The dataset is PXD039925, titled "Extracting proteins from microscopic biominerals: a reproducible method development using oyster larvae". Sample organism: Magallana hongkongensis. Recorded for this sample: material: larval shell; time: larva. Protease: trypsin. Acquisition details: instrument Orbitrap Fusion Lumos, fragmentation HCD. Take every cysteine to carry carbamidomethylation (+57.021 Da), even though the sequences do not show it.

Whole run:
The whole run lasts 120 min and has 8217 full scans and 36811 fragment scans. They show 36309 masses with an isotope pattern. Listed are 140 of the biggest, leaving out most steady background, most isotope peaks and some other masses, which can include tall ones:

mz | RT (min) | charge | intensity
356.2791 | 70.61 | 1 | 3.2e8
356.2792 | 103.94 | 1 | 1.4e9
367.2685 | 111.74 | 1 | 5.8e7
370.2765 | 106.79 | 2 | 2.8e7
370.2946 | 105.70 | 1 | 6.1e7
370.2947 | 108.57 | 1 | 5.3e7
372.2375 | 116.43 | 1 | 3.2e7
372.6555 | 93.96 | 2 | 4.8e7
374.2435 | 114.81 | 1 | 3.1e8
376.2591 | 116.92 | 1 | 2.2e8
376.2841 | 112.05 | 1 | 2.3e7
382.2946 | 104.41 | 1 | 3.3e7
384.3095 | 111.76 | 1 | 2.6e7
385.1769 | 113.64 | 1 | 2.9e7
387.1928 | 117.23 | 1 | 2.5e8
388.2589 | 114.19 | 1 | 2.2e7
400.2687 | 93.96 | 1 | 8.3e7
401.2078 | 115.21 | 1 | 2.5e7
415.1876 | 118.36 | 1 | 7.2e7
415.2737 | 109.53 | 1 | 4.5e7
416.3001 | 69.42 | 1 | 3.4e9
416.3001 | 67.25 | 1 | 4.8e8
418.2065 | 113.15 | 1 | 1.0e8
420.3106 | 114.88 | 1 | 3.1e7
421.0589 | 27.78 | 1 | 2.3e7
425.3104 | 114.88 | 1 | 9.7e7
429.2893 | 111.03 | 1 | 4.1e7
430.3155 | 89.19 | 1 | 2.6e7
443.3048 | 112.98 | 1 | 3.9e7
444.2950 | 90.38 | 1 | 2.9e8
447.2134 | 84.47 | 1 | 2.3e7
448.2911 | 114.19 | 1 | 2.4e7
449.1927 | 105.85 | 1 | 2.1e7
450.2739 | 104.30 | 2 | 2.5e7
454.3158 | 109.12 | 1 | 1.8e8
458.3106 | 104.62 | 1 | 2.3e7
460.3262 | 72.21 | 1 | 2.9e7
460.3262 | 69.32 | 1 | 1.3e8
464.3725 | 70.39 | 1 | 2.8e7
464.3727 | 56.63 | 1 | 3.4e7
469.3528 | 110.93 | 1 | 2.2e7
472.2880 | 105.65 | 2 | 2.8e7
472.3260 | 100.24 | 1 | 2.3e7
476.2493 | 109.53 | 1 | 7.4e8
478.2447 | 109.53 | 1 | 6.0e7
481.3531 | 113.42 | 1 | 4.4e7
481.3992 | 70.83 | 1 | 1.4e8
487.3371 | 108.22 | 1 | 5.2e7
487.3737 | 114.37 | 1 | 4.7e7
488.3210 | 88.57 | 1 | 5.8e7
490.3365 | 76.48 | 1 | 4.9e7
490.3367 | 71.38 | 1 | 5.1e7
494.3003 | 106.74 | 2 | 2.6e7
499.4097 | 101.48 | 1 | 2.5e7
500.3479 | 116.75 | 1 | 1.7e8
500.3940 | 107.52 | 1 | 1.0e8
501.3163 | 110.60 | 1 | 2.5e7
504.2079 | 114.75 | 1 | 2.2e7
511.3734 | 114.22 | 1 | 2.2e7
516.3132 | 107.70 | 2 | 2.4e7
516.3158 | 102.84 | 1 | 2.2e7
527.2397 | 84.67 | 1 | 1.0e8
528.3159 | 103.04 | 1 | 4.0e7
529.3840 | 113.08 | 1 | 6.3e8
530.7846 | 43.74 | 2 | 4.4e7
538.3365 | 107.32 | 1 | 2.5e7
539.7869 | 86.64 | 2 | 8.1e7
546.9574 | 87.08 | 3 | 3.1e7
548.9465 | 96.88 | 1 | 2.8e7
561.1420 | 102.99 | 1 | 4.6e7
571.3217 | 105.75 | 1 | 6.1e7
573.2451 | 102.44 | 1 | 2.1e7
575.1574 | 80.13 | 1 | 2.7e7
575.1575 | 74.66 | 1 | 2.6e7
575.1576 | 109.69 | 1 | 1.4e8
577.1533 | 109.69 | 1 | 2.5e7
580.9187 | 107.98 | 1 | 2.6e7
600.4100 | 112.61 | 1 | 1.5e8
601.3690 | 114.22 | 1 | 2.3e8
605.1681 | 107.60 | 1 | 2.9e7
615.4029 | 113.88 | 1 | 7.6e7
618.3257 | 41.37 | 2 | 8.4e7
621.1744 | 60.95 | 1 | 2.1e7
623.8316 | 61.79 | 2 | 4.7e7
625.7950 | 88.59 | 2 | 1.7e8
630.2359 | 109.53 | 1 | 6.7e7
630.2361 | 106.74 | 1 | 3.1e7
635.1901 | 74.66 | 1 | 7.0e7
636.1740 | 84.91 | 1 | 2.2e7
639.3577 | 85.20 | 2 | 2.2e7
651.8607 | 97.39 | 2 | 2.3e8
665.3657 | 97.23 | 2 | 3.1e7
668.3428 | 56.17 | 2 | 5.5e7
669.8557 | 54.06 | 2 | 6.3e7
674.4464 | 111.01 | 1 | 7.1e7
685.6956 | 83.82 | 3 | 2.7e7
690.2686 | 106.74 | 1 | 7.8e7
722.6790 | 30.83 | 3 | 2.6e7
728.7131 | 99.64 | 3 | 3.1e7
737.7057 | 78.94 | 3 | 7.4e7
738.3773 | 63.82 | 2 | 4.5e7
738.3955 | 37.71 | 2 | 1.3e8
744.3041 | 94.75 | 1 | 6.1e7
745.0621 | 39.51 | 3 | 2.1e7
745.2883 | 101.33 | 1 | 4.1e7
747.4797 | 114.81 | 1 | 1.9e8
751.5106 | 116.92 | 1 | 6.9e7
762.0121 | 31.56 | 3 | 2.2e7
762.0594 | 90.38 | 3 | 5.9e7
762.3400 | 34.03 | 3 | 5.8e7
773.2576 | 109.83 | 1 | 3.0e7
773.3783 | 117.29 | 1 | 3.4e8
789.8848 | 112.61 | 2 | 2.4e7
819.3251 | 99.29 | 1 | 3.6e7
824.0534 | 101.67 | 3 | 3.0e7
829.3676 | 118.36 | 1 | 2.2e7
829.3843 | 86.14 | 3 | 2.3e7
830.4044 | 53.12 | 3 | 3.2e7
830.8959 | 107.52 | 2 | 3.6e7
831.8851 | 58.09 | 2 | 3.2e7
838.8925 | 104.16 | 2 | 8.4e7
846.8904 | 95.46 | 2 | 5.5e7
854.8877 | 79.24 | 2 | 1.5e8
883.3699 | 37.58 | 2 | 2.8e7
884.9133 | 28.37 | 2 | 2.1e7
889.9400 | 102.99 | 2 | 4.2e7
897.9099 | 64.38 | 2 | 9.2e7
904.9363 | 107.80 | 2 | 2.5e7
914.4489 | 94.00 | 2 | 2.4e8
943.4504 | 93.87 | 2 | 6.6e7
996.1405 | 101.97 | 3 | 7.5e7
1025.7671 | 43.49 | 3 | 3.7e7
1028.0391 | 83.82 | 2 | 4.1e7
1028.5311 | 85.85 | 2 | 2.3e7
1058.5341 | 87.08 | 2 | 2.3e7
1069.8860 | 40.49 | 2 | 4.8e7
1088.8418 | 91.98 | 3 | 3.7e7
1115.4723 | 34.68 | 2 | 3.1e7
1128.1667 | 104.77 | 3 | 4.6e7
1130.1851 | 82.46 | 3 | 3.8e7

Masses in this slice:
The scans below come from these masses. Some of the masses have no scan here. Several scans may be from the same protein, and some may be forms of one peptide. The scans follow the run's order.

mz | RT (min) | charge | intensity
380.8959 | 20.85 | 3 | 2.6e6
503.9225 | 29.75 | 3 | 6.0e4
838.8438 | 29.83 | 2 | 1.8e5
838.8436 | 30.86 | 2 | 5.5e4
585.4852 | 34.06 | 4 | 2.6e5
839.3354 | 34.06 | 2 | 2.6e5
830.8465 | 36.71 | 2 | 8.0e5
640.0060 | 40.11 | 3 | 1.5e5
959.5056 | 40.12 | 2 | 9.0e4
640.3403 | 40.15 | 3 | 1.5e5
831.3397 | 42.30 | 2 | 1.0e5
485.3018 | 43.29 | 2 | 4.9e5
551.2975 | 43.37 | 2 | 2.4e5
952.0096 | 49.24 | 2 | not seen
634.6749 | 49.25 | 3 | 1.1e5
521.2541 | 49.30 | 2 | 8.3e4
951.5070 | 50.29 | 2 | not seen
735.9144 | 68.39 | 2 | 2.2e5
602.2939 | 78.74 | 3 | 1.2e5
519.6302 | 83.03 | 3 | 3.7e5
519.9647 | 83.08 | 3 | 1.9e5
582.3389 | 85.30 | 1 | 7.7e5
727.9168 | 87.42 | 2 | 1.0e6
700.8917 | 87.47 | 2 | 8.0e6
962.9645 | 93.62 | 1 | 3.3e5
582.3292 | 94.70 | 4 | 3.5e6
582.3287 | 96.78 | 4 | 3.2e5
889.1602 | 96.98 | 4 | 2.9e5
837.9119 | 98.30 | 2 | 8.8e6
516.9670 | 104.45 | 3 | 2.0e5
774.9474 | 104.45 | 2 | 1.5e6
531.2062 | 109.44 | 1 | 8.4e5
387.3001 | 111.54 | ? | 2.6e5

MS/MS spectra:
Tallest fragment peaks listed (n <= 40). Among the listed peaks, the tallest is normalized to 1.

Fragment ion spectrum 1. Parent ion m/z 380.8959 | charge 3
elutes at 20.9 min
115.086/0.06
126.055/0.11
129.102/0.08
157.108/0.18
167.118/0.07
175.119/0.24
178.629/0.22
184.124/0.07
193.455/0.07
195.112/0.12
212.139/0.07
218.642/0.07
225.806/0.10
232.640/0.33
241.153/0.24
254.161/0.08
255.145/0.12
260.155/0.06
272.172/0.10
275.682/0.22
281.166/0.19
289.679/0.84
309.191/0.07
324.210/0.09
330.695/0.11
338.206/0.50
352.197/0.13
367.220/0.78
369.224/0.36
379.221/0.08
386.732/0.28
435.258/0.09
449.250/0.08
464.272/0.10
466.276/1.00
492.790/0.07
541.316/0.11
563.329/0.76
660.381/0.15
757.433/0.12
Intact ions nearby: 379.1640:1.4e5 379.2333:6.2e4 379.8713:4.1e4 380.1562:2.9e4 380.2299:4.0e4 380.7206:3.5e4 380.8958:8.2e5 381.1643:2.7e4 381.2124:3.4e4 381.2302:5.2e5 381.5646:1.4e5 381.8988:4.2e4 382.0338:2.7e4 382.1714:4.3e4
Rank 1: RQFAIPRPR
Confidence: 45%
Lower-ranked matches: RQFAIRPPR (25%); anything else (30%)
From: Nucleolar protein 11 (A0A8W8IJD7, Magallana gigas), if the peptide is right
Peaks accounted for (first sequence): y1 175.119, y2 272.172, y8^2+ 492.790, b7^2+ 435.258, y1-18 157.108, y2-18 254.161, y2-17 255.145

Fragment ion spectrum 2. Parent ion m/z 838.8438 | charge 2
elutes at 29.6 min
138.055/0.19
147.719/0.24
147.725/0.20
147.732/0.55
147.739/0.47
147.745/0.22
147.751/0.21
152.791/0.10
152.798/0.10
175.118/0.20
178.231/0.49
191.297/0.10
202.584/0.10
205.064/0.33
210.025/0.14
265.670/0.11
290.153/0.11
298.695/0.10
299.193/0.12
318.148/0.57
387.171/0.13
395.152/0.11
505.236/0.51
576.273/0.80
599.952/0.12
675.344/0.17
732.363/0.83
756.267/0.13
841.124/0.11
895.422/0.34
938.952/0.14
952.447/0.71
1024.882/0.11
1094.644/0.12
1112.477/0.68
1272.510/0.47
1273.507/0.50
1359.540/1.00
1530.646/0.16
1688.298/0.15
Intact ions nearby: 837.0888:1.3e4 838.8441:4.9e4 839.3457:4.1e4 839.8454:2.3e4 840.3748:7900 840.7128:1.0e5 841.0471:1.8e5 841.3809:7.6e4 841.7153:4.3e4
Rank 1: M(ox)GLSCCGYGVASNER
Confidence: 99%
From: Uncharacterized protein (CGI_10014776, K1PX29, Magallana gigas)
Peaks accounted for: y1 175.118, y4 505.236, y5 576.273, y6 675.344, y7 732.363, y8 895.422, y9 952.447, y10 1112.477, y11 1272.510, y12 1359.540, b2 205.064, b3 318.148, b4-18 387.171, a3 290.153, y11 13C 1273.507

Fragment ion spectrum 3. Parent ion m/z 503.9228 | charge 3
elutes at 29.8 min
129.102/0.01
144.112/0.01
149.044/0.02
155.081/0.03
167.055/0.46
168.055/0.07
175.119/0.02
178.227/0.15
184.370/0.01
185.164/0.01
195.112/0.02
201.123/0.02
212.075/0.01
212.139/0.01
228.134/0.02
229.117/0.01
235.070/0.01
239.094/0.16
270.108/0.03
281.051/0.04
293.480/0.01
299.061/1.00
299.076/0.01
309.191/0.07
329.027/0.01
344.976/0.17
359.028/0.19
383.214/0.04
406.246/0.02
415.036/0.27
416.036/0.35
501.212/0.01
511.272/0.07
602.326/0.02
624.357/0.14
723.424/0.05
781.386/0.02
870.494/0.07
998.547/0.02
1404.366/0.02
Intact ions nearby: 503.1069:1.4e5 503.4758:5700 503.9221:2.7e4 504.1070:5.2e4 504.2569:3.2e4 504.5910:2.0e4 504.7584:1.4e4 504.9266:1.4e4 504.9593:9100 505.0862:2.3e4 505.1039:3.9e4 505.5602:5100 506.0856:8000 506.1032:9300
Rank 1: GPDGNAQFVIQHAR
Confidence: 90%
From: Uncharacterized protein (A0A8W8P3R6, Magallana gigas)
Peaks accounted for: y1 175.119, y3 383.214, y4 511.272, y5 624.357, y6 723.424, y7 870.494, y8 998.547, b2 155.081, b3 270.108

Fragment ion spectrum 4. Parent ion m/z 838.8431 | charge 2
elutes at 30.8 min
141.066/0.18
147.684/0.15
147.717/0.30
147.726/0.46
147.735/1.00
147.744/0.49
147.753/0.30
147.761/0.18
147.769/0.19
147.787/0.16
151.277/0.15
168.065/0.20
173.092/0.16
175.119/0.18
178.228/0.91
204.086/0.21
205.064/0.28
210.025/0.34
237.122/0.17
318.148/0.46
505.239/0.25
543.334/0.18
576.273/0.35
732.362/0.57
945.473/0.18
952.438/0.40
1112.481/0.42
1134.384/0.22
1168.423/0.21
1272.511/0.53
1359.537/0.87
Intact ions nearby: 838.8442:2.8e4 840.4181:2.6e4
Same precursor as scan 2. Recurring here: scan 2's y1, y4, y5, y7, y9, y10, y11 and y12.
Rank 1: M(ox)GLSCCGYGVASNER
Confidence: 99%
From: Uncharacterized protein (CGI_10014776, K1PX29, Magallana gigas)
Peaks accounted for: y1 175.119, y4 505.239, y5 576.273, y7 732.362, y9 952.438, y10 1112.481, y11 1272.511, y12 1359.537, b2 205.064, b3 318.148, b2-64 141.066

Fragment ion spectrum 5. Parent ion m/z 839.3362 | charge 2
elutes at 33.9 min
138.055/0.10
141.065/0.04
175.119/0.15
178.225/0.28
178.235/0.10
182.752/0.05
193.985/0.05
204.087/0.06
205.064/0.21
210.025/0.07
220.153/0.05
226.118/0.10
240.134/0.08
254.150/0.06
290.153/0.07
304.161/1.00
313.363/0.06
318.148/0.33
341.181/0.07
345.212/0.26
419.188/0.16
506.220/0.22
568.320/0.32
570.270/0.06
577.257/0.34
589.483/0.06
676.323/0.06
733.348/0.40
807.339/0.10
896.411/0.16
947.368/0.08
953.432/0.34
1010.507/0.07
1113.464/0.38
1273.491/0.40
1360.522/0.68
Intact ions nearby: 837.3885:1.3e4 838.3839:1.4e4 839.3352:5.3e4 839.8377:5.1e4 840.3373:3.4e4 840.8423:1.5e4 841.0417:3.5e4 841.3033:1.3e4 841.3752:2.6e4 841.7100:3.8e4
Compared with scan 2, the neutral mass is about 0.98 Da heavier. The peaks in common include that scan's b2, b3 and y1. Moved by the same mass: scan 2's y4 to 506.220, y5 to 577.257, y6 to 676.323, y7 to 733.348, y8 to 896.411.
Rank 1: M(ox)GLSCCGYGVASN(deam)ER
Confidence: 99%
From: Uncharacterized protein (CGI_10014776, K1PX29, Magallana gigas)
Peaks accounted for: y1 175.119, y2 304.161, y3 419.188, y4 506.220, y5 577.257, y6 676.323, y7 733.348, y8 896.411, y9 953.432, y10 1113.464, y11 1273.491, y12 1360.522, b2 205.064, b3 318.148, b2-64 141.065, b3-64 254.150, b4-64 341.181, a3 290.153, prec-64^2+ 807.339

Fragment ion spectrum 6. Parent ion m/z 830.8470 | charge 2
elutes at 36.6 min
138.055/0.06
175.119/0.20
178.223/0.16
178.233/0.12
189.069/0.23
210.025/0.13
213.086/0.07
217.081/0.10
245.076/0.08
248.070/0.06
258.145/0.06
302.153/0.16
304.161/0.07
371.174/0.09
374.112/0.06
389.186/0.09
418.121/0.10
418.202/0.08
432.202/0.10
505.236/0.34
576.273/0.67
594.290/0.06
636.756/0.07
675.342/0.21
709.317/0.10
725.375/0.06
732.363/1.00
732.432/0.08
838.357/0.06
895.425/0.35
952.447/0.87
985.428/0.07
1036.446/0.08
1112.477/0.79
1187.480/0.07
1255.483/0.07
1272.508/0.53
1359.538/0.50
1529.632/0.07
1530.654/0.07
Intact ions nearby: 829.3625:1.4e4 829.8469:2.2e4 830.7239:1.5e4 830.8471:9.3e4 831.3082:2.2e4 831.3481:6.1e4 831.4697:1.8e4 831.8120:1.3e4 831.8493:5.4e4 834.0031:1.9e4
Relative to scan 4, the neutral mass is about 15.99 Da lighter. Shared peaks include that scan's y1, y4, y5, y7, y9, y10, y11 and y12. Moved by the same mass: that scan's b2 to 189.069, b3 to 302.153.
Rank 1: MGLSCCGYGVASNER
Confidence: 99%
From: Uncharacterized protein (CGI_10014776, K1PX29, Magallana gigas)
Peaks accounted for: y1 175.119, y2 304.161, y3 418.202, y4 505.236, y5 576.273, y6 675.342, y7 732.363, y8 895.425, y9 952.447, y10 1112.477, y11 1272.508, y11^2+ 636.756, y12 1359.538, y14 1529.632, b2 189.069, b3 302.153, b4 389.186, y11-17 1255.483, b4-18 371.174, internal SC 248.070, internal GLS 258.145

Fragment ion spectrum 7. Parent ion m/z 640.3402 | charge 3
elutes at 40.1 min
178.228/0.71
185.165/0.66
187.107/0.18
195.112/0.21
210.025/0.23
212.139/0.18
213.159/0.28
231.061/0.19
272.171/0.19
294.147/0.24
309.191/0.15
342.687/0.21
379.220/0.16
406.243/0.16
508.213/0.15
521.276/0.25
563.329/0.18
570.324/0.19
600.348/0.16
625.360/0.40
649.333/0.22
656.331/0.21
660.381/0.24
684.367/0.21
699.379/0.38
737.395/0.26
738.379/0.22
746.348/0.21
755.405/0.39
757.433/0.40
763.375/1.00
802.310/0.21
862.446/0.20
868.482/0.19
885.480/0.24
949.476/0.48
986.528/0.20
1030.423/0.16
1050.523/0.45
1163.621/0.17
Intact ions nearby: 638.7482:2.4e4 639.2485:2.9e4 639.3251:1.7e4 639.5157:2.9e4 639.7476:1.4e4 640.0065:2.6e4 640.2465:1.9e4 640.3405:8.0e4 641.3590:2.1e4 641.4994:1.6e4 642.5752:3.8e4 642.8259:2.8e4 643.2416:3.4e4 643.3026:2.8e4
Rank 1: VIQQNTALTSVNQNLM(ox)K selected as M+1
Confidence: 99%
From: Uncharacterized protein (A0A8W8P3R6, Magallana gigas)
Peaks accounted for: y2 294.147, y4 521.276, y5 649.333, y6 763.375, y7 862.446, y8 949.476, y9 1050.523, y10 1163.621, b2 213.159, b6 684.367, b7 755.405, b8 868.482, y6-64 699.379, y6-17 746.348, y8-64 885.480, y9-64 986.528, b7-18 737.395, b7-17 738.379, a2 185.165, internal SV 187.107

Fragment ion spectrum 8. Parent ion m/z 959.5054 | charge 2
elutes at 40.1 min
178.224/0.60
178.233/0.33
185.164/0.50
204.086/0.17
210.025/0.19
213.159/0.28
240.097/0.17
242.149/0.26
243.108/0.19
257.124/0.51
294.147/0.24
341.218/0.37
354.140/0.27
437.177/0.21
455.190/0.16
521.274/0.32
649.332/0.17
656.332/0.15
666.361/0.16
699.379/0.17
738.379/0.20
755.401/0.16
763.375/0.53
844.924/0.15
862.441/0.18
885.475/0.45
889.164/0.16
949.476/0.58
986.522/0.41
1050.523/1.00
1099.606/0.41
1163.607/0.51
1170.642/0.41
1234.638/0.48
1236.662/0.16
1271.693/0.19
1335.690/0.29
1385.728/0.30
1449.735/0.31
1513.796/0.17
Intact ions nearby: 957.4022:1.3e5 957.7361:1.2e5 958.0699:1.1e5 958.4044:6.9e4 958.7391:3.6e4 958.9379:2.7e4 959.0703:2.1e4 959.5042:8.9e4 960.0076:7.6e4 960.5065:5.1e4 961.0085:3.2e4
Rank 1: VIQQNTALTSVNQNLM(ox)K
Confidence: 99%
From: Uncharacterized protein (A0A8W8P3R6, Magallana gigas)
Peaks accounted for: y2 294.147, y4 521.274, y5 649.332, y6 763.375, y7 862.441, y8 949.476, y9 1050.523, y10 1163.607, y11 1234.638, y12 1335.690, y13 1449.735, b2 213.159, b3 341.218, b7 755.401, y6-64 699.379, y8-64 885.475, y9-64 986.522, y10-64 1099.606, y11-64 1170.642, y12-64 1271.693, y13-64 1385.728, y14-64 1513.796, b6-18 666.361, b7-17 738.379, a2 185.164, internal IQ 242.149, internal QN 243.108, internal QQ 257.124

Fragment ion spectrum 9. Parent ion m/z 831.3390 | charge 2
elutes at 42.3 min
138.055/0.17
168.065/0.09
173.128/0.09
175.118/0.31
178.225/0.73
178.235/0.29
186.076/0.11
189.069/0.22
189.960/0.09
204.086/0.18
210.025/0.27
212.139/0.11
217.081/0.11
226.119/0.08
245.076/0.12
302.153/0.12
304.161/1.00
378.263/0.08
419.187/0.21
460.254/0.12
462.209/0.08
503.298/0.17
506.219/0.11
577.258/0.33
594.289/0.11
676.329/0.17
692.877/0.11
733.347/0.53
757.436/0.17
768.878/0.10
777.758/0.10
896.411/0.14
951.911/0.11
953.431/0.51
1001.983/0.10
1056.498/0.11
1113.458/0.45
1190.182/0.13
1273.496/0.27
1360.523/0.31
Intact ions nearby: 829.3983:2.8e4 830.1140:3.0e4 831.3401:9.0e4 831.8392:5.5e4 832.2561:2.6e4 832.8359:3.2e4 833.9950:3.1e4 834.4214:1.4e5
Compared with scan 6, this peptide measures about 0.98 Da heavier. The peaks in common include scan 6's b2, b3, y1 and y2. Moved by the same mass: that scan's y3 to 419.187, y4 to 506.219, y5 to 577.258, y6 to 676.329, y7 to 733.347.
Rank 1: MGLSCCGYGVASN(deam)ER
Confidence: 99%
From: Uncharacterized protein (CGI_10014776, K1PX29, Magallana gigas)
Peaks accounted for: y1 175.118, y2 304.161, y3 419.187, y4 506.219, y5 577.258, y6 676.329, y7 733.347, y8 896.411, y9 953.431, y10 1113.458, y11 1273.496, y12 1360.523, b2 189.069, b3 302.153, internal N(deam)E-28 217.081, internal N(deam)E 245.076

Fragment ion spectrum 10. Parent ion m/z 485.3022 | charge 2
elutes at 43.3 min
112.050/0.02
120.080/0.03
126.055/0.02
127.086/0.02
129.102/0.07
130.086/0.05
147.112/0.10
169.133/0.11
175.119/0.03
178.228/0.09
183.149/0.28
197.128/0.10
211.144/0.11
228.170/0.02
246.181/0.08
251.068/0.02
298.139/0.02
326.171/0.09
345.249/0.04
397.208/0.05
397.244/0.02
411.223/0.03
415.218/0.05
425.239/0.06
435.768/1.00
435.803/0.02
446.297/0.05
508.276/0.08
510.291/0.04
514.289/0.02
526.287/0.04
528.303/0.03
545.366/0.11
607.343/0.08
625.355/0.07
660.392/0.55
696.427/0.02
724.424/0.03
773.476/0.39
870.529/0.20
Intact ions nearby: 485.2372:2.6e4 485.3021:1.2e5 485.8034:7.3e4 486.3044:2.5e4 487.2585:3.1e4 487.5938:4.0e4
Rank 1: VPIDVTVVK
Confidence: 99%
From: Uncharacterized protein (A0A8W8P090, Magallana gigas)
Peaks accounted for: y1 147.112, y2 246.181, y3 345.249, y4 446.297, y5 545.366, y6 660.392, y7 773.476, y8 870.529, y8^2+ 435.768, b2 197.128, b4 425.239, b6 625.355, b7 724.424, y1-18 129.102, y1-17 130.086, y2-18 228.170, b6-18 607.343, a2 169.133, a4 397.244, a7 696.427, internal PI-28 183.149, internal PI 211.144, internal PID 326.171, internal DVTV 415.218, internal PIDVT 526.287

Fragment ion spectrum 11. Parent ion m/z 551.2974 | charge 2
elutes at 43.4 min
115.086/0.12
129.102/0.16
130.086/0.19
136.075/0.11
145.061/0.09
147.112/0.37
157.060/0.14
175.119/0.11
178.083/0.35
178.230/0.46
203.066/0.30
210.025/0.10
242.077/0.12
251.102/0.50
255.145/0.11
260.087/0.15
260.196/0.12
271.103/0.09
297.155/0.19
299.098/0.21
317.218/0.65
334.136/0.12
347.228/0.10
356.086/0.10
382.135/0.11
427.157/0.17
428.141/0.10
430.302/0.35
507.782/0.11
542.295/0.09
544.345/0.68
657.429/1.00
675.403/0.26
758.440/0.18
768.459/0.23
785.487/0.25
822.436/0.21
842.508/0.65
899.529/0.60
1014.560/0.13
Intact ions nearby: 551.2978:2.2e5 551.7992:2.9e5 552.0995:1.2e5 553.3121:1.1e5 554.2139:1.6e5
Rank 1: SN(deam)GGQLNIGLK
Confidence: 99%
From: Uncharacterized protein (A0A8W8P3N7, Magallana gigas)
Peaks accounted for: y1 147.112, y2 260.196, y3 317.218, y4 430.302, y5 544.345, y6 657.429, y7 785.487, y8 842.508, y9 899.529, y10 1014.560, y10^2+ 507.782, b2 203.066, b3 260.087, y1-18 129.102, y1-17 130.086, y7-17 768.459, b3-18 242.077, b4-18 299.098, b5-18 427.157, b5-17 428.141, prec-18^2+ 542.295

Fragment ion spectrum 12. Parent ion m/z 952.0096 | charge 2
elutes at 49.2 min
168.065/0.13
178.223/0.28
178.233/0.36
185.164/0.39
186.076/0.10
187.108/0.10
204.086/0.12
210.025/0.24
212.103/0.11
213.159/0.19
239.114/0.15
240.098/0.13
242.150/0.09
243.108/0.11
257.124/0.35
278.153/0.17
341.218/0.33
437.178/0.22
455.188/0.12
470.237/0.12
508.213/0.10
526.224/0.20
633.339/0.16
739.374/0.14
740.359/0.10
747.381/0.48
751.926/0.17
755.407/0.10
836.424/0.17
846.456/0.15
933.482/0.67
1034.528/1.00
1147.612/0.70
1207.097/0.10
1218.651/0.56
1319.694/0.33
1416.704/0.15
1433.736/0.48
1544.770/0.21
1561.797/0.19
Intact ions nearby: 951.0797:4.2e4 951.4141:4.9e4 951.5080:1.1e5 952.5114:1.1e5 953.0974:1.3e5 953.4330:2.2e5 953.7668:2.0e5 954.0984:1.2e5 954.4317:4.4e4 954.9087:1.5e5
Rank 1: VIQQNTALTSVNQNLMK selected as M+1
Confidence: 99%
From: Uncharacterized protein (A0A8W8P3R6, Magallana gigas)
Peaks accounted for: y2 278.153, y5 633.339, y6 747.381, y7 846.456, y8 933.482, y9 1034.528, y10 1147.612, y11 1218.651, y12 1319.694, y13 1433.736, y14 1561.797, b2 213.159, b3 341.218, b7 755.407, y13-17 1416.704, y14-17 1544.770, y15-18^2+ 836.424, a2 185.164, internal SV 187.108, internal IQ 242.150, internal QN 243.108, internal QQ 257.124, internal NQNL 470.237

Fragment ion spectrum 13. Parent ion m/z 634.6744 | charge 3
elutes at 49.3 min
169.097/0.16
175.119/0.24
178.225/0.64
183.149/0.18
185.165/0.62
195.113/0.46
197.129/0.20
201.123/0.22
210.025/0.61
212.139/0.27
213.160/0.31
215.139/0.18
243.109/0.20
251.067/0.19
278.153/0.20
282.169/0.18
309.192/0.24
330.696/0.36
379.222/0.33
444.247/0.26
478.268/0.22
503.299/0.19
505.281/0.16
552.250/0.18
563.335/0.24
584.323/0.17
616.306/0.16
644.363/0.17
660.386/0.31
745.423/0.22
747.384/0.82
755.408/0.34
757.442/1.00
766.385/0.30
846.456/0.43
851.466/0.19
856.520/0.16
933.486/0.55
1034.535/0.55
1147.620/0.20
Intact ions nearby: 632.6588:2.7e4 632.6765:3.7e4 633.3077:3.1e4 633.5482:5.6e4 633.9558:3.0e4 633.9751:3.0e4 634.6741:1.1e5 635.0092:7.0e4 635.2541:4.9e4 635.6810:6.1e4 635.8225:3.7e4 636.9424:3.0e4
Relative to scan 8, this peptide measures about 15.99 Da lighter. Shared peaks include scan 8's b2 and b7. Moved by the same mass: that scan's y2 to 278.153, y4 to 505.281, y6 to 747.384, y7 to 846.456, y8 to 933.486.
Rank 1: VIQQNTALTSVNQNLMK
Confidence: 99%
From: Uncharacterized protein (A0A8W8P3R6, Magallana gigas)
Peaks accounted for: y2 278.153, y4 505.281, y6 747.384, y7 846.456, y8 933.486, y9 1034.535, y10 1147.620, b2 213.160, b7 755.408, b8-17 851.466, a2 185.165

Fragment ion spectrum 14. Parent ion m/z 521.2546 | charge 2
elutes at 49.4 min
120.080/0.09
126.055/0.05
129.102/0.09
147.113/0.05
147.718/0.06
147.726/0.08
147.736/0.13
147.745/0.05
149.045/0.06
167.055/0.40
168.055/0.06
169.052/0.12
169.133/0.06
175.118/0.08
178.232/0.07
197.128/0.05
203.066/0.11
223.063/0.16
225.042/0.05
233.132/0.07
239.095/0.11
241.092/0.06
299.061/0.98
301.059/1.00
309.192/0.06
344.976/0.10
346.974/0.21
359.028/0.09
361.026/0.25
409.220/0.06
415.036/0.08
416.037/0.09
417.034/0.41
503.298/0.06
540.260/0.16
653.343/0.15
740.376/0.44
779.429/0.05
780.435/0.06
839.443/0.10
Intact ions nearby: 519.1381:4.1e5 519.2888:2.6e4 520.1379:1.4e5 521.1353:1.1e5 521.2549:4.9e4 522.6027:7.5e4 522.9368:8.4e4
Rank 1: SDVSLMFSR
Confidence: 99%
From: Apolipoprotein D (A0A8W8JRG1, Magallana gigas)
Peaks accounted for: y1 175.118, y3 409.220, y4 540.260, y5 653.343, y6 740.376, y7 839.443, b2 203.066, imm. F 120.080

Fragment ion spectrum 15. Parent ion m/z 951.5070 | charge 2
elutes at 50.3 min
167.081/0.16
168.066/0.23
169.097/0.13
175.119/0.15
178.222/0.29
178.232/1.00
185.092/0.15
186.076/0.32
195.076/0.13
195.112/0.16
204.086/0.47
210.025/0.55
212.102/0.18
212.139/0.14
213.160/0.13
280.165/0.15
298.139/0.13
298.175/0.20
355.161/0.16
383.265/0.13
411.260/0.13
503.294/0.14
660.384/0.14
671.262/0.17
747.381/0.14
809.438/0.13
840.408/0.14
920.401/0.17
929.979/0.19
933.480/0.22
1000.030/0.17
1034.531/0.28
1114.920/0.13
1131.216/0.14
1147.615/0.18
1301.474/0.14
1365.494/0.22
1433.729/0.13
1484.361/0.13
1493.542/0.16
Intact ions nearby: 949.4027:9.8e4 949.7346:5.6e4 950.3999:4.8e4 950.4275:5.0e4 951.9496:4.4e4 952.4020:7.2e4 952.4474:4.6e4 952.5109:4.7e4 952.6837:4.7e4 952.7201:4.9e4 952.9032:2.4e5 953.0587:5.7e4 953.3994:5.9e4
The same neutral mass as scan 13, at another charge. Recurring here: scan 13's b2, y6, y8, y9 and y10.
Rank 1: VIQQNTALTSVNQNLMK
Confidence: 90%
From: Uncharacterized protein (A0A8W8P3R6, Magallana gigas)
Peaks accounted for: y6 747.381, y8 933.480, y9 1034.531, y10 1147.615, y13 1433.729, b2 213.160

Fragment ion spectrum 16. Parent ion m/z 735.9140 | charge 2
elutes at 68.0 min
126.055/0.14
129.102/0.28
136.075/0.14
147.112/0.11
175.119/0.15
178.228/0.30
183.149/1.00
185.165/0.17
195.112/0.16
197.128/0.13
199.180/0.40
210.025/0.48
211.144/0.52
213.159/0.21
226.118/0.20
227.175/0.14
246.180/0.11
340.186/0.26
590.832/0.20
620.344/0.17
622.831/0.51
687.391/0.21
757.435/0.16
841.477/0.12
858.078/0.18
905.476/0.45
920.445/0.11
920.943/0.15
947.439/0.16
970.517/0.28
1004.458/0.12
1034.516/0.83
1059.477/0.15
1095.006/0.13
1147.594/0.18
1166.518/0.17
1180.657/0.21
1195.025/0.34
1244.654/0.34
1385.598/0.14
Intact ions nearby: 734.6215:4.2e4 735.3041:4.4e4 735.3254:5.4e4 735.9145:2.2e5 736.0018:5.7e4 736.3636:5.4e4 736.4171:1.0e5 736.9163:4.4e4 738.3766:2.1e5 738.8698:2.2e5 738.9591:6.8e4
Rank 1: IIPIEGLDM(ox)QVVK
Confidence: 99%
From: Apolipoprotein D (A0A8W8JRG1, Magallana gigas)
Peaks accounted for: y1 147.112, y2 246.180, y5 620.344, y8 905.476, y9 1034.516, y10 1147.594, y11 1244.654, y11^2+ 622.831, b2 227.175, y1-18 129.102, y8-64 841.477, y9-64 970.517, y11-64 1180.657, y11-64^2+ 590.832, a2 199.180, internal PIE 340.186

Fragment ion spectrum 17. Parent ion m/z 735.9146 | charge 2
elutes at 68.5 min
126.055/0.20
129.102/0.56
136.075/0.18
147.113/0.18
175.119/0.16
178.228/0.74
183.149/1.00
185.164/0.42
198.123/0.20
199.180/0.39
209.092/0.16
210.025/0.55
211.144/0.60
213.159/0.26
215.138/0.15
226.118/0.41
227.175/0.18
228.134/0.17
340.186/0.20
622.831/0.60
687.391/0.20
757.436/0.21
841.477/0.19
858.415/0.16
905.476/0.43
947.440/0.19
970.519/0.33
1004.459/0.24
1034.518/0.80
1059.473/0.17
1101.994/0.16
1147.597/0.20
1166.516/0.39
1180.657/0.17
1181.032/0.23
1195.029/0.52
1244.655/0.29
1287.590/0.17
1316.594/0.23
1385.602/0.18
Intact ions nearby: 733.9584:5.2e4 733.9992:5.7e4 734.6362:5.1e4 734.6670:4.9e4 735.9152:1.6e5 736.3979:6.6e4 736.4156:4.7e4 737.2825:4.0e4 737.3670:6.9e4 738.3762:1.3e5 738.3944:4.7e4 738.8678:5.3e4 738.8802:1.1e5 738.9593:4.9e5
Same precursor as scan 16 and at about the same time. The peaks in common include scan 16's b2, y1, y8, y9, y10, y11 and y11^2+.
Rank 1: IIPIEGLDM(ox)QVVK
Confidence: 90%
From: Apolipoprotein D (A0A8W8JRG1, Magallana gigas)
Peaks accounted for: y1 147.113, y8 905.476, y9 1034.518, y10 1147.597, y11 1244.655, y11^2+ 622.831, b2 227.175, y1-18 129.102, y8-64 841.477, y9-64 970.519, y11-64 1180.657, a2 199.180, internal PIE 340.186

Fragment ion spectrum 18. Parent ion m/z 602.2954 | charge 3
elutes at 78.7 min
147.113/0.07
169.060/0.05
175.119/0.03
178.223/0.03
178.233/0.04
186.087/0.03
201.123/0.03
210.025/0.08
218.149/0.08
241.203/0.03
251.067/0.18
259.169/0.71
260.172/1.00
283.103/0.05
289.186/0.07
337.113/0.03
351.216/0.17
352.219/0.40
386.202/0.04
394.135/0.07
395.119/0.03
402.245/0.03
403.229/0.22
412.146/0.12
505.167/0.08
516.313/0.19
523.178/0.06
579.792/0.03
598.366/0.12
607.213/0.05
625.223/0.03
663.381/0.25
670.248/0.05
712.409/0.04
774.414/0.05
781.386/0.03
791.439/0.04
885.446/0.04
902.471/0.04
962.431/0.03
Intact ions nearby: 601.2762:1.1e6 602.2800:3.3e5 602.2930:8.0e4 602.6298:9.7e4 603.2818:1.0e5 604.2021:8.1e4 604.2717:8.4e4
Rank 1: GWCRPGFTMNPVLNR
Confidence: 90%
From: Uncharacterized protein (CGI_10002631, K1PE93, Magallana gigas)
Peaks accounted for: y1 175.119, y3 402.245, y5 598.366, y6 712.409, y13^2+ 781.386, b8 962.431

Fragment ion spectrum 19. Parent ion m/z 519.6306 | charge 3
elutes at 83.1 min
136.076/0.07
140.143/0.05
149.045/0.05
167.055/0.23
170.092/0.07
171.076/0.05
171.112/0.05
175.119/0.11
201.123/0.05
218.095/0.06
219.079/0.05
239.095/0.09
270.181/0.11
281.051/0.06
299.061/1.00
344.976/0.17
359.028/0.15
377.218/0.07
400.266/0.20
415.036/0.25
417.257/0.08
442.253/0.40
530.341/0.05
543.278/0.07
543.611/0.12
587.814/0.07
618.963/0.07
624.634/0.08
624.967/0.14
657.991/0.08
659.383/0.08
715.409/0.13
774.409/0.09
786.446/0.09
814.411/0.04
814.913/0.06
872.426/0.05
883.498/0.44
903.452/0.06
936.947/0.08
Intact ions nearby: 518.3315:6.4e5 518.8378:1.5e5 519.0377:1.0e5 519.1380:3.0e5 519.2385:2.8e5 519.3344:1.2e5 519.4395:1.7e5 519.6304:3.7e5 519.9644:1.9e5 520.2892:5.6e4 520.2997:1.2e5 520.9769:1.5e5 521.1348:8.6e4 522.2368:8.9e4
Rank 1: LGVLSGFPASLDPKR
Confidence: 99%
From: Uncharacterized protein (A0A8W8P3R6, Magallana gigas)
Peaks accounted for: y1 175.119, y3 400.266, y6 715.409, y7 786.446, y8 883.498, y8^2+ 442.253, y11^2+ 587.814, b2 171.112, b3 270.181

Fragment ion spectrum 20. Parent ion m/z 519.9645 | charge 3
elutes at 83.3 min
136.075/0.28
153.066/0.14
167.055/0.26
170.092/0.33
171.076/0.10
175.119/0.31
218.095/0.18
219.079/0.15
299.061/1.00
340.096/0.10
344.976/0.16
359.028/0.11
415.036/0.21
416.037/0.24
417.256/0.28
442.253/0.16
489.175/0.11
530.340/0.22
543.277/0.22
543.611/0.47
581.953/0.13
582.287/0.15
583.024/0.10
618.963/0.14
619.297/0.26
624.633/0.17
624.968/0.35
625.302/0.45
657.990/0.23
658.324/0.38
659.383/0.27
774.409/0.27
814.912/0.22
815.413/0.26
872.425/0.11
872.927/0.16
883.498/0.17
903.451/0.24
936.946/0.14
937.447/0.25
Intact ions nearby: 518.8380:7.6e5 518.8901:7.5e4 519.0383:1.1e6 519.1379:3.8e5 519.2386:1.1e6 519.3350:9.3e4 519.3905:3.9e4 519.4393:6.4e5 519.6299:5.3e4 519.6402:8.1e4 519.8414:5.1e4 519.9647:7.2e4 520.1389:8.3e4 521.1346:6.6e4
Rank 1: LGVLSGFPASLDPKR selected as M+1
Confidence: 25%
Lower-ranked matches: anything else (75%)
From: Uncharacterized protein (A0A8W8P3R6, Magallana gigas), if the peptide is right
Peaks accounted for: y1 175.119, y8 883.498, y8^2+ 442.253

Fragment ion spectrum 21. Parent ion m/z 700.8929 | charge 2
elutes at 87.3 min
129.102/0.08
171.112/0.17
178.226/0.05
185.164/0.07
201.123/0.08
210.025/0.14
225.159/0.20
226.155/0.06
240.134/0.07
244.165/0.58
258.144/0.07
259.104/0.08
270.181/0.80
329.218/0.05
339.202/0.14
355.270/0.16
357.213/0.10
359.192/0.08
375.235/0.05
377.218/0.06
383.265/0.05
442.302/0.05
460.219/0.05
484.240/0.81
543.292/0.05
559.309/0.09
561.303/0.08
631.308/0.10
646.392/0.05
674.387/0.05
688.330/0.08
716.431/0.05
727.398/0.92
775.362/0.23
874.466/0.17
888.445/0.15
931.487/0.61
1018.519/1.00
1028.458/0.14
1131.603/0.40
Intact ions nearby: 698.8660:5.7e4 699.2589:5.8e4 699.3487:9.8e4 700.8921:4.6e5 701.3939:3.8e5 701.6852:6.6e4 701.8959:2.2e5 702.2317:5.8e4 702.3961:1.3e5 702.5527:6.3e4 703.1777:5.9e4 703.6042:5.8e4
Relative to scan 19, the neutral mass is about 156.10 Da lighter. Recurring here: scan 19's b2 and b3. Shifted by that mass: that scan's y3 to 244.165 (y2 here), y6 to 559.309 (y5 here), y8 to 727.398 (y7 here).
Rank 1: LGVLSGFPASLDPK
Confidence: 99%
From: Uncharacterized protein (A0A8W8P3R6, Magallana gigas)
Peaks accounted for: y2 244.165, y3 359.192, y5 559.309, y7 727.398, y8 874.466, y9 931.487, y10 1018.519, y11 1131.603, b2 171.112, b3 270.181, b4 383.265, b7 674.387, y1-18 129.102, y2-18 226.155, a4 355.270, a7 646.392, internal LS 201.123, internal LSG-18 240.134, internal LSG 258.144, internal GVLS 357.213, internal PASLD 484.240

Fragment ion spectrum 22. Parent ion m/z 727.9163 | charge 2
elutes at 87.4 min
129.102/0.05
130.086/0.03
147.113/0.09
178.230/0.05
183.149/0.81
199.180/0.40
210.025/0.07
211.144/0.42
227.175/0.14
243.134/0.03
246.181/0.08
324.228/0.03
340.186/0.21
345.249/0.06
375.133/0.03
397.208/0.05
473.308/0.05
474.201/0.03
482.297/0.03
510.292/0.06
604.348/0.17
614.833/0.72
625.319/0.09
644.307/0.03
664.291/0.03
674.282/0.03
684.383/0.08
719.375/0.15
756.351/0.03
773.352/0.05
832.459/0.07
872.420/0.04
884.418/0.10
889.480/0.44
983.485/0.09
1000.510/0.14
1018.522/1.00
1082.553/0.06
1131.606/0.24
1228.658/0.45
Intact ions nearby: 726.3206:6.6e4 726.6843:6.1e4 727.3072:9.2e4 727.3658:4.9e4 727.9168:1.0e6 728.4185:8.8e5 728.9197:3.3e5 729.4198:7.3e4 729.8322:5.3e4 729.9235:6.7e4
Compared with scan 16, the neutral mass is about 16.00 Da lighter. Shared peaks include scan 16's b2, y1 and y2. Moved by the same mass: scan 16's y5 to 604.348, y8 to 889.480, y9 to 1018.522, y10 to 1131.606, y11 to 1228.658.
Rank 1: IIPIEGLDMQVVK
Confidence: 99%
From: Apolipoprotein D (A0A8W8JRG1, Magallana gigas)
Peaks accounted for: y1 147.113, y2 246.181, y3 345.249, y4 473.308, y5 604.348, y6 719.375, y7 832.459, y8 889.480, y9 1018.522, y10 1131.606, y11 1228.658, y11^2+ 614.833, b2 227.175, b3 324.228, y1-18 129.102, y1-17 130.086, y9-18 1000.510, a2 199.180, internal IP-28 183.149, internal IP 211.144, internal IE 243.134, internal PIE 340.186, internal DMQ 375.133, internal PIEG 397.208, internal DMQV 474.201, internal PIEGL 510.292, internal PIEGLD 625.319

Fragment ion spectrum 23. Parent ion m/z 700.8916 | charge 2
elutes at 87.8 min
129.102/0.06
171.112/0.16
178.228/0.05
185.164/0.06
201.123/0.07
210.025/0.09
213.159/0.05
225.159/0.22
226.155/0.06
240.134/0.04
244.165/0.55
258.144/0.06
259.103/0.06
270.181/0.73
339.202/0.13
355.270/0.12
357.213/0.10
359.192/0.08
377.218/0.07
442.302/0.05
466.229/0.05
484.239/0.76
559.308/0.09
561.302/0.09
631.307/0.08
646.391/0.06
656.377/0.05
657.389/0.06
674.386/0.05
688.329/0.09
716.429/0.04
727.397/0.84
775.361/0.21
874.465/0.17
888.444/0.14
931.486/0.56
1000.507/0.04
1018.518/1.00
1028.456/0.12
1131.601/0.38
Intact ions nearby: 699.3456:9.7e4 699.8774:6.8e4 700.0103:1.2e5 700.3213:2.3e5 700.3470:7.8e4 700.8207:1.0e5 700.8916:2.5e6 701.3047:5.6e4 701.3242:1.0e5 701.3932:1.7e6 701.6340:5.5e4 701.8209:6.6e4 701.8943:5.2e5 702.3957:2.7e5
Same precursor as scan 21 and at about the same time. The peaks in common include scan 21's y2, y3, y5, y7, y8, y9, y10 and y11.
Rank 1: LGVLSGFPASLDPK
Confidence: 99%
From: Uncharacterized protein (A0A8W8P3R6, Magallana gigas)
Peaks accounted for: y2 244.165, y3 359.192, y5 559.308, y7 727.397, y8 874.465, y9 931.486, y10 1018.518, y11 1131.601, b2 171.112, b3 270.181, b7 674.386, y1-18 129.102, y2-18 226.155, y10-18 1000.507, b7-18 656.377, a7 646.391, internal VL-28 185.164, internal LS 201.123, internal VL 213.159, internal LSG-18 240.134, internal LSG 258.144, internal GVLS 357.213, internal PASLD 484.239

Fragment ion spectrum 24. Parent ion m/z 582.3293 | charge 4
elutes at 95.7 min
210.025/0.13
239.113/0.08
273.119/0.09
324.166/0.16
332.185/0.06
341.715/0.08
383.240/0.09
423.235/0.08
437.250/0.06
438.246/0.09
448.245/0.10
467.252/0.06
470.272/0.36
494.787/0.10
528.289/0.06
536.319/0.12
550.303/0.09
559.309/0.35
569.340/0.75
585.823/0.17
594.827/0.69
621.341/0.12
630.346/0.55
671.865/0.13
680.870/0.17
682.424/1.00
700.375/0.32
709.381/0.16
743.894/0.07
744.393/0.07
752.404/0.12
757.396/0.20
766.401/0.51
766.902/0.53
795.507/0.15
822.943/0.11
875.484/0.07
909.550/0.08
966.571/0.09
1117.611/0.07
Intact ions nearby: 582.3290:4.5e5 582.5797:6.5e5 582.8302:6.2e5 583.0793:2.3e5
Rank 1: HTGNRPIVIEAATGNILVSHVK
Confidence: 99%
From: Uncharacterized protein (A0A8W8P3R6, Magallana gigas)
Peaks accounted for: y3 383.240, y4 470.272, y5 569.340, y6 682.424, y6^2+ 341.715, y7 795.507, y8 909.550, y9 966.571, b2 239.113, b8 875.484, b8^2+ 438.246, b9^2+ 494.787, b10 1117.611, b10^2+ 559.309, b11^2+ 594.827, b12^2+ 630.346, b13^2+ 680.870, b14^2+ 709.381, b15^2+ 766.401, b16^2+ 822.943, b10-18^2+ 550.303, b11-18^2+ 585.823, b12-18^2+ 621.341, b13-18^2+ 671.865, b14-18^2+ 700.375, b15-18^2+ 757.396, internal TGN 273.119, internal VSH 324.166, internal VSHV 423.235, internal LVSH 437.250, b15^2+ 13C 766.902

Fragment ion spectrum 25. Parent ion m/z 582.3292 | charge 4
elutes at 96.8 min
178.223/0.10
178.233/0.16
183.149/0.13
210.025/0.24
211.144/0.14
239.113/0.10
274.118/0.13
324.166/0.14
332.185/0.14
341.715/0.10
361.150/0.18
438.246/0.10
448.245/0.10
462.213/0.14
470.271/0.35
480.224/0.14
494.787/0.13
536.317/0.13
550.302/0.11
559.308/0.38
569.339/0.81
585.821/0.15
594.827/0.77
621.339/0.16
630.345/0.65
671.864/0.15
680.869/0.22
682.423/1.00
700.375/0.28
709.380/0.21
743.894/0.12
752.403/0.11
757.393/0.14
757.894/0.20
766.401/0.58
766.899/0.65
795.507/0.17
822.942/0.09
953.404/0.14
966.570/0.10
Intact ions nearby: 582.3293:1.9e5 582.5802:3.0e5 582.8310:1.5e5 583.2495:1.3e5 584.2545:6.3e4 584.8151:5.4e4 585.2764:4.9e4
The same precursor as scan 24. Shared peaks include that scan's b15^2+, b16^2+, y4, y5, y6, y6^2+, y7 and y9.
Rank 1: HTGNRPIVIEAATGNILVSHVK
Confidence: 99%
From: Uncharacterized protein (A0A8W8P3R6, Magallana gigas)
Peaks accounted for: y4 470.271, y5 569.339, y6 682.423, y6^2+ 341.715, y7 795.507, y9 966.570, b2 239.113, b8^2+ 438.246, b9^2+ 494.787, b10^2+ 559.308, b11^2+ 594.827, b12^2+ 630.345, b13^2+ 680.869, b14^2+ 709.380, b15^2+ 766.401, b16^2+ 822.942, b10-18^2+ 550.302, b11-18^2+ 585.821, b12-18^2+ 621.339, b13-18^2+ 671.864, b14-18^2+ 700.375, b15-18^2+ 757.393, b15-17^2+ 757.894, internal PI-28 183.149, internal PI 211.144, internal VSH 324.166, b15^2+ 13C 766.899

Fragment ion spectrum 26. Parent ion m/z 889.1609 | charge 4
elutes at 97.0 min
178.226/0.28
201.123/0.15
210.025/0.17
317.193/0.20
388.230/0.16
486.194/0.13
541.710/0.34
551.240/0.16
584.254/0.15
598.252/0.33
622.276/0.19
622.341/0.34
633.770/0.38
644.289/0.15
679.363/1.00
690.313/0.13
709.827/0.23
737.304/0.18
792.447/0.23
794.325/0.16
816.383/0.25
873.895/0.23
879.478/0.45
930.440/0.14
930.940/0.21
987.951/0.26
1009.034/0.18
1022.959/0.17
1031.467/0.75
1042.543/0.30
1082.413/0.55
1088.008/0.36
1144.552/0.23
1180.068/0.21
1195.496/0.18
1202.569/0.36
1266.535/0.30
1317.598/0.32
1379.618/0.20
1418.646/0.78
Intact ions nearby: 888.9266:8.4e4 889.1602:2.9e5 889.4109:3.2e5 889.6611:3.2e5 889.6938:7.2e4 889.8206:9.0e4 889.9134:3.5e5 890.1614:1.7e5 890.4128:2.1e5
Rank 1: GCHPVADGCQIALISDIDNVTDCYSIGPHAAAR
Confidence: 99%
From: a variant or close relative of Uncharacterized protein (CGI_10014776, K1PX29, Magallana gigas)
Peaks accounted for: y3 317.193, y4 388.230, y6 622.341, y7 679.363, y8 792.447, y9 879.478, y10 1042.543, y11 1202.569, y12 1317.598, y13 1418.646, y13^2+ 709.827, y15^2+ 816.383, y16^2+ 873.895, y17^2+ 930.440, y18^2+ 987.951, y19^2+ 1031.467, y20^2+ 1088.008, y21^2+ 1144.552, y22^2+ 1180.068, b5 551.240, b6 622.276, b7 737.304, b8 794.325, b10 1082.413, b10^2+ 541.710, b11 1195.496, b11^2+ 598.252, b12 1266.535, b12^2+ 633.770, b13 1379.618, b13^2+ 690.313, y19-17^2+ 1022.959, internal IS 201.123, y17^2+ 13C 930.940

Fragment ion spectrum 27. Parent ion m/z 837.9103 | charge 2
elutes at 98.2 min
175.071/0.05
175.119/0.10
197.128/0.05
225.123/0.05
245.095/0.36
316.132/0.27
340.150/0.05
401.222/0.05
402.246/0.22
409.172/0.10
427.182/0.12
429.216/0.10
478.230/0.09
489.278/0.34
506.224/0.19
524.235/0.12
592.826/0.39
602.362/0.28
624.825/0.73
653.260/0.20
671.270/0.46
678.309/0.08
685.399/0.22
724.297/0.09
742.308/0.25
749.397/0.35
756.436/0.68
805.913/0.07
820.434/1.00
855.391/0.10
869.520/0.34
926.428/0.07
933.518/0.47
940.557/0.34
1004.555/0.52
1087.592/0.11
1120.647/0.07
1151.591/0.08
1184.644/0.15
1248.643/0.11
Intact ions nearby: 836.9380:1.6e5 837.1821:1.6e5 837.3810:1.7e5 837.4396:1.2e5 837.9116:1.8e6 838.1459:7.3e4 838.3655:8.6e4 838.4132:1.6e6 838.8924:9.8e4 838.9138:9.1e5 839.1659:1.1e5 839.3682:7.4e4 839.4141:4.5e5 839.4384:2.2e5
Rank 1: unidentified

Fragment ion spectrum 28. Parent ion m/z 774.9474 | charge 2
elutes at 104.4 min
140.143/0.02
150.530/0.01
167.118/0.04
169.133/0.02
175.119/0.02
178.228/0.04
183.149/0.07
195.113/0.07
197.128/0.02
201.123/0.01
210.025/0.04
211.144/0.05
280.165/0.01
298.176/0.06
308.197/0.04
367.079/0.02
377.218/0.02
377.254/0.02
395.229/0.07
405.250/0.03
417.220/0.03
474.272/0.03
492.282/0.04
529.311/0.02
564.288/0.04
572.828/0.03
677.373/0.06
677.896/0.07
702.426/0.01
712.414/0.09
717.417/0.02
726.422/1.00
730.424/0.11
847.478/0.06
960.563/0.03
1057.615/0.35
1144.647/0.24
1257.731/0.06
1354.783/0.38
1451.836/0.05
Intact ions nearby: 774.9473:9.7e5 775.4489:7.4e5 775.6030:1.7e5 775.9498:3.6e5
Rank 1: PPPISPLAVLFGGAGR
Confidence: 99%
From: Uncharacterized protein (CGI_10014776, K1PX29, Magallana gigas)
Peaks accounted for: y1 175.119, y5 417.220, y6 564.288, y7 677.373, y9 847.478, y10 960.563, y11 1057.615, y11^2+ 529.311, y12 1144.647, y12^2+ 572.828, y13 1257.731, y14 1354.783, y14^2+ 677.896, y15 1451.836, y15^2+ 726.422, b2 195.113, b4 405.250, b5 492.282, y15-18^2+ 717.417, b5-18 474.272, a2 167.118, a4 377.254, internal PI-28 183.149, internal IS 201.123, internal PI 211.144, internal PIS-18 280.165, internal PIS 298.176, internal PPI 308.197, internal PPIS 395.229

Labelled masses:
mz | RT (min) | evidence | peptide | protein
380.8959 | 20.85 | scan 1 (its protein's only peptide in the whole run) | RQFAIPRPR (only a guess) | Nucleolar protein 11 (A0A8W8IJD7), if the peptide is right (rests on one peptide)
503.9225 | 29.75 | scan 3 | GPDGNAQFVIQHAR | Uncharacterized protein (A0A8W8P3R6)
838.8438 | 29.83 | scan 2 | M(ox)GLSCCGYGVASNER | Uncharacterized protein (K1PX29)
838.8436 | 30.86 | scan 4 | M(ox)GLSCCGYGVASNER | Uncharacterized protein (K1PX29)
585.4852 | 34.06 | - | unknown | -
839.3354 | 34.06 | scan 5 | M(ox)GLSCCGYGVASN(deam)ER | Uncharacterized protein (K1PX29)
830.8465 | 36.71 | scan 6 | MGLSCCGYGVASNER | Uncharacterized protein (K1PX29)
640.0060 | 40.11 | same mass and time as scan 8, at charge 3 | VIQQNTALTSVNQNLM(ox)K | Uncharacterized protein (A0A8W8P3R6)
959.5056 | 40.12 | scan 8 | VIQQNTALTSVNQNLM(ox)K | Uncharacterized protein (A0A8W8P3R6)
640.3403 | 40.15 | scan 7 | VIQQNTALTSVNQNLM(ox)K selected as M+1 | Uncharacterized protein (A0A8W8P3R6)
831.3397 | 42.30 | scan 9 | MGLSCCGYGVASN(deam)ER | Uncharacterized protein (K1PX29)
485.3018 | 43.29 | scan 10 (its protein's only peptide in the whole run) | VPIDVTVVK | Uncharacterized protein (A0A8W8P090) (rests on one peptide)
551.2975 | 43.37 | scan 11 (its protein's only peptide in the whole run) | SN(deam)GGQLNIGLK | Uncharacterized protein (A0A8W8P3N7) (rests on one peptide)
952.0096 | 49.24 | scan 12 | VIQQNTALTSVNQNLMK selected as M+1 | Uncharacterized protein (A0A8W8P3R6)
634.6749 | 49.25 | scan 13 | VIQQNTALTSVNQNLMK | Uncharacterized protein (A0A8W8P3R6)
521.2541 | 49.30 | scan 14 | SDVSLMFSR | Apolipoprotein D (A0A8W8JRG1)
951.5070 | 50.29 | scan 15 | VIQQNTALTSVNQNLMK | Uncharacterized protein (A0A8W8P3R6)
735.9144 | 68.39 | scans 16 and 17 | IIPIEGLDM(ox)QVVK | Apolipoprotein D (A0A8W8JRG1)
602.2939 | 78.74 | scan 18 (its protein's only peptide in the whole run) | GWCRPGFTMNPVLNR | Uncharacterized protein (K1PE93) (rests on one peptide)
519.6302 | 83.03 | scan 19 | LGVLSGFPASLDPKR | Uncharacterized protein (A0A8W8P3R6)
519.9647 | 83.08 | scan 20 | LGVLSGFPASLDPKR selected as M+1 (only a guess) | Uncharacterized protein (A0A8W8P3R6), if the peptide is right
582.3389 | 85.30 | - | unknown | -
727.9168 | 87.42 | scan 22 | IIPIEGLDMQVVK | Apolipoprotein D (A0A8W8JRG1)
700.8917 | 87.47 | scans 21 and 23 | LGVLSGFPASLDPK | Uncharacterized protein (A0A8W8P3R6)
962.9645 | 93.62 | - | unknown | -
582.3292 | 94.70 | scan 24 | HTGNRPIVIEAATGNILVSHVK | Uncharacterized protein (A0A8W8P3R6)
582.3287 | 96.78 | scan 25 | HTGNRPIVIEAATGNILVSHVK | Uncharacterized protein (A0A8W8P3R6)
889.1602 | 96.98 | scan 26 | GCHPVADGCQIALISDIDNVTDCYSIGPHAAAR | a variant or close relative of Uncharacterized protein (K1PX29)
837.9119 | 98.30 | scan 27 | unknown | -
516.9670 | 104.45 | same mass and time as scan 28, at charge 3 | PPPISPLAVLFGGAGR | Uncharacterized protein (K1PX29)
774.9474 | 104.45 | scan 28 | PPPISPLAVLFGGAGR | Uncharacterized protein (K1PX29)
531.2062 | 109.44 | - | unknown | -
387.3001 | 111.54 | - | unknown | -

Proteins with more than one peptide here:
- Scans 2, 4, 5, 6, 9, 26 and 28: 3 peptides of Uncharacterized protein (CGI_10014776, K1PX29, Magallana gigas) or of its close relatives.
- Scans 3, 7, 8, 12, 13, 15, 19, 21, 23, 24 and 25: 5 peptides of Uncharacterized protein (A0A8W8P3R6, Magallana gigas). These scans cover residues 416-432, 492-506 and 572-607 of its 672 residues. Scan 20 may belong here too.
- Scans 14, 16, 17 and 22: 2 peptides of Apolipoprotein D (A0A8W8JRG1, Magallana gigas). These scans cover residues 57-78 of its 211 residues.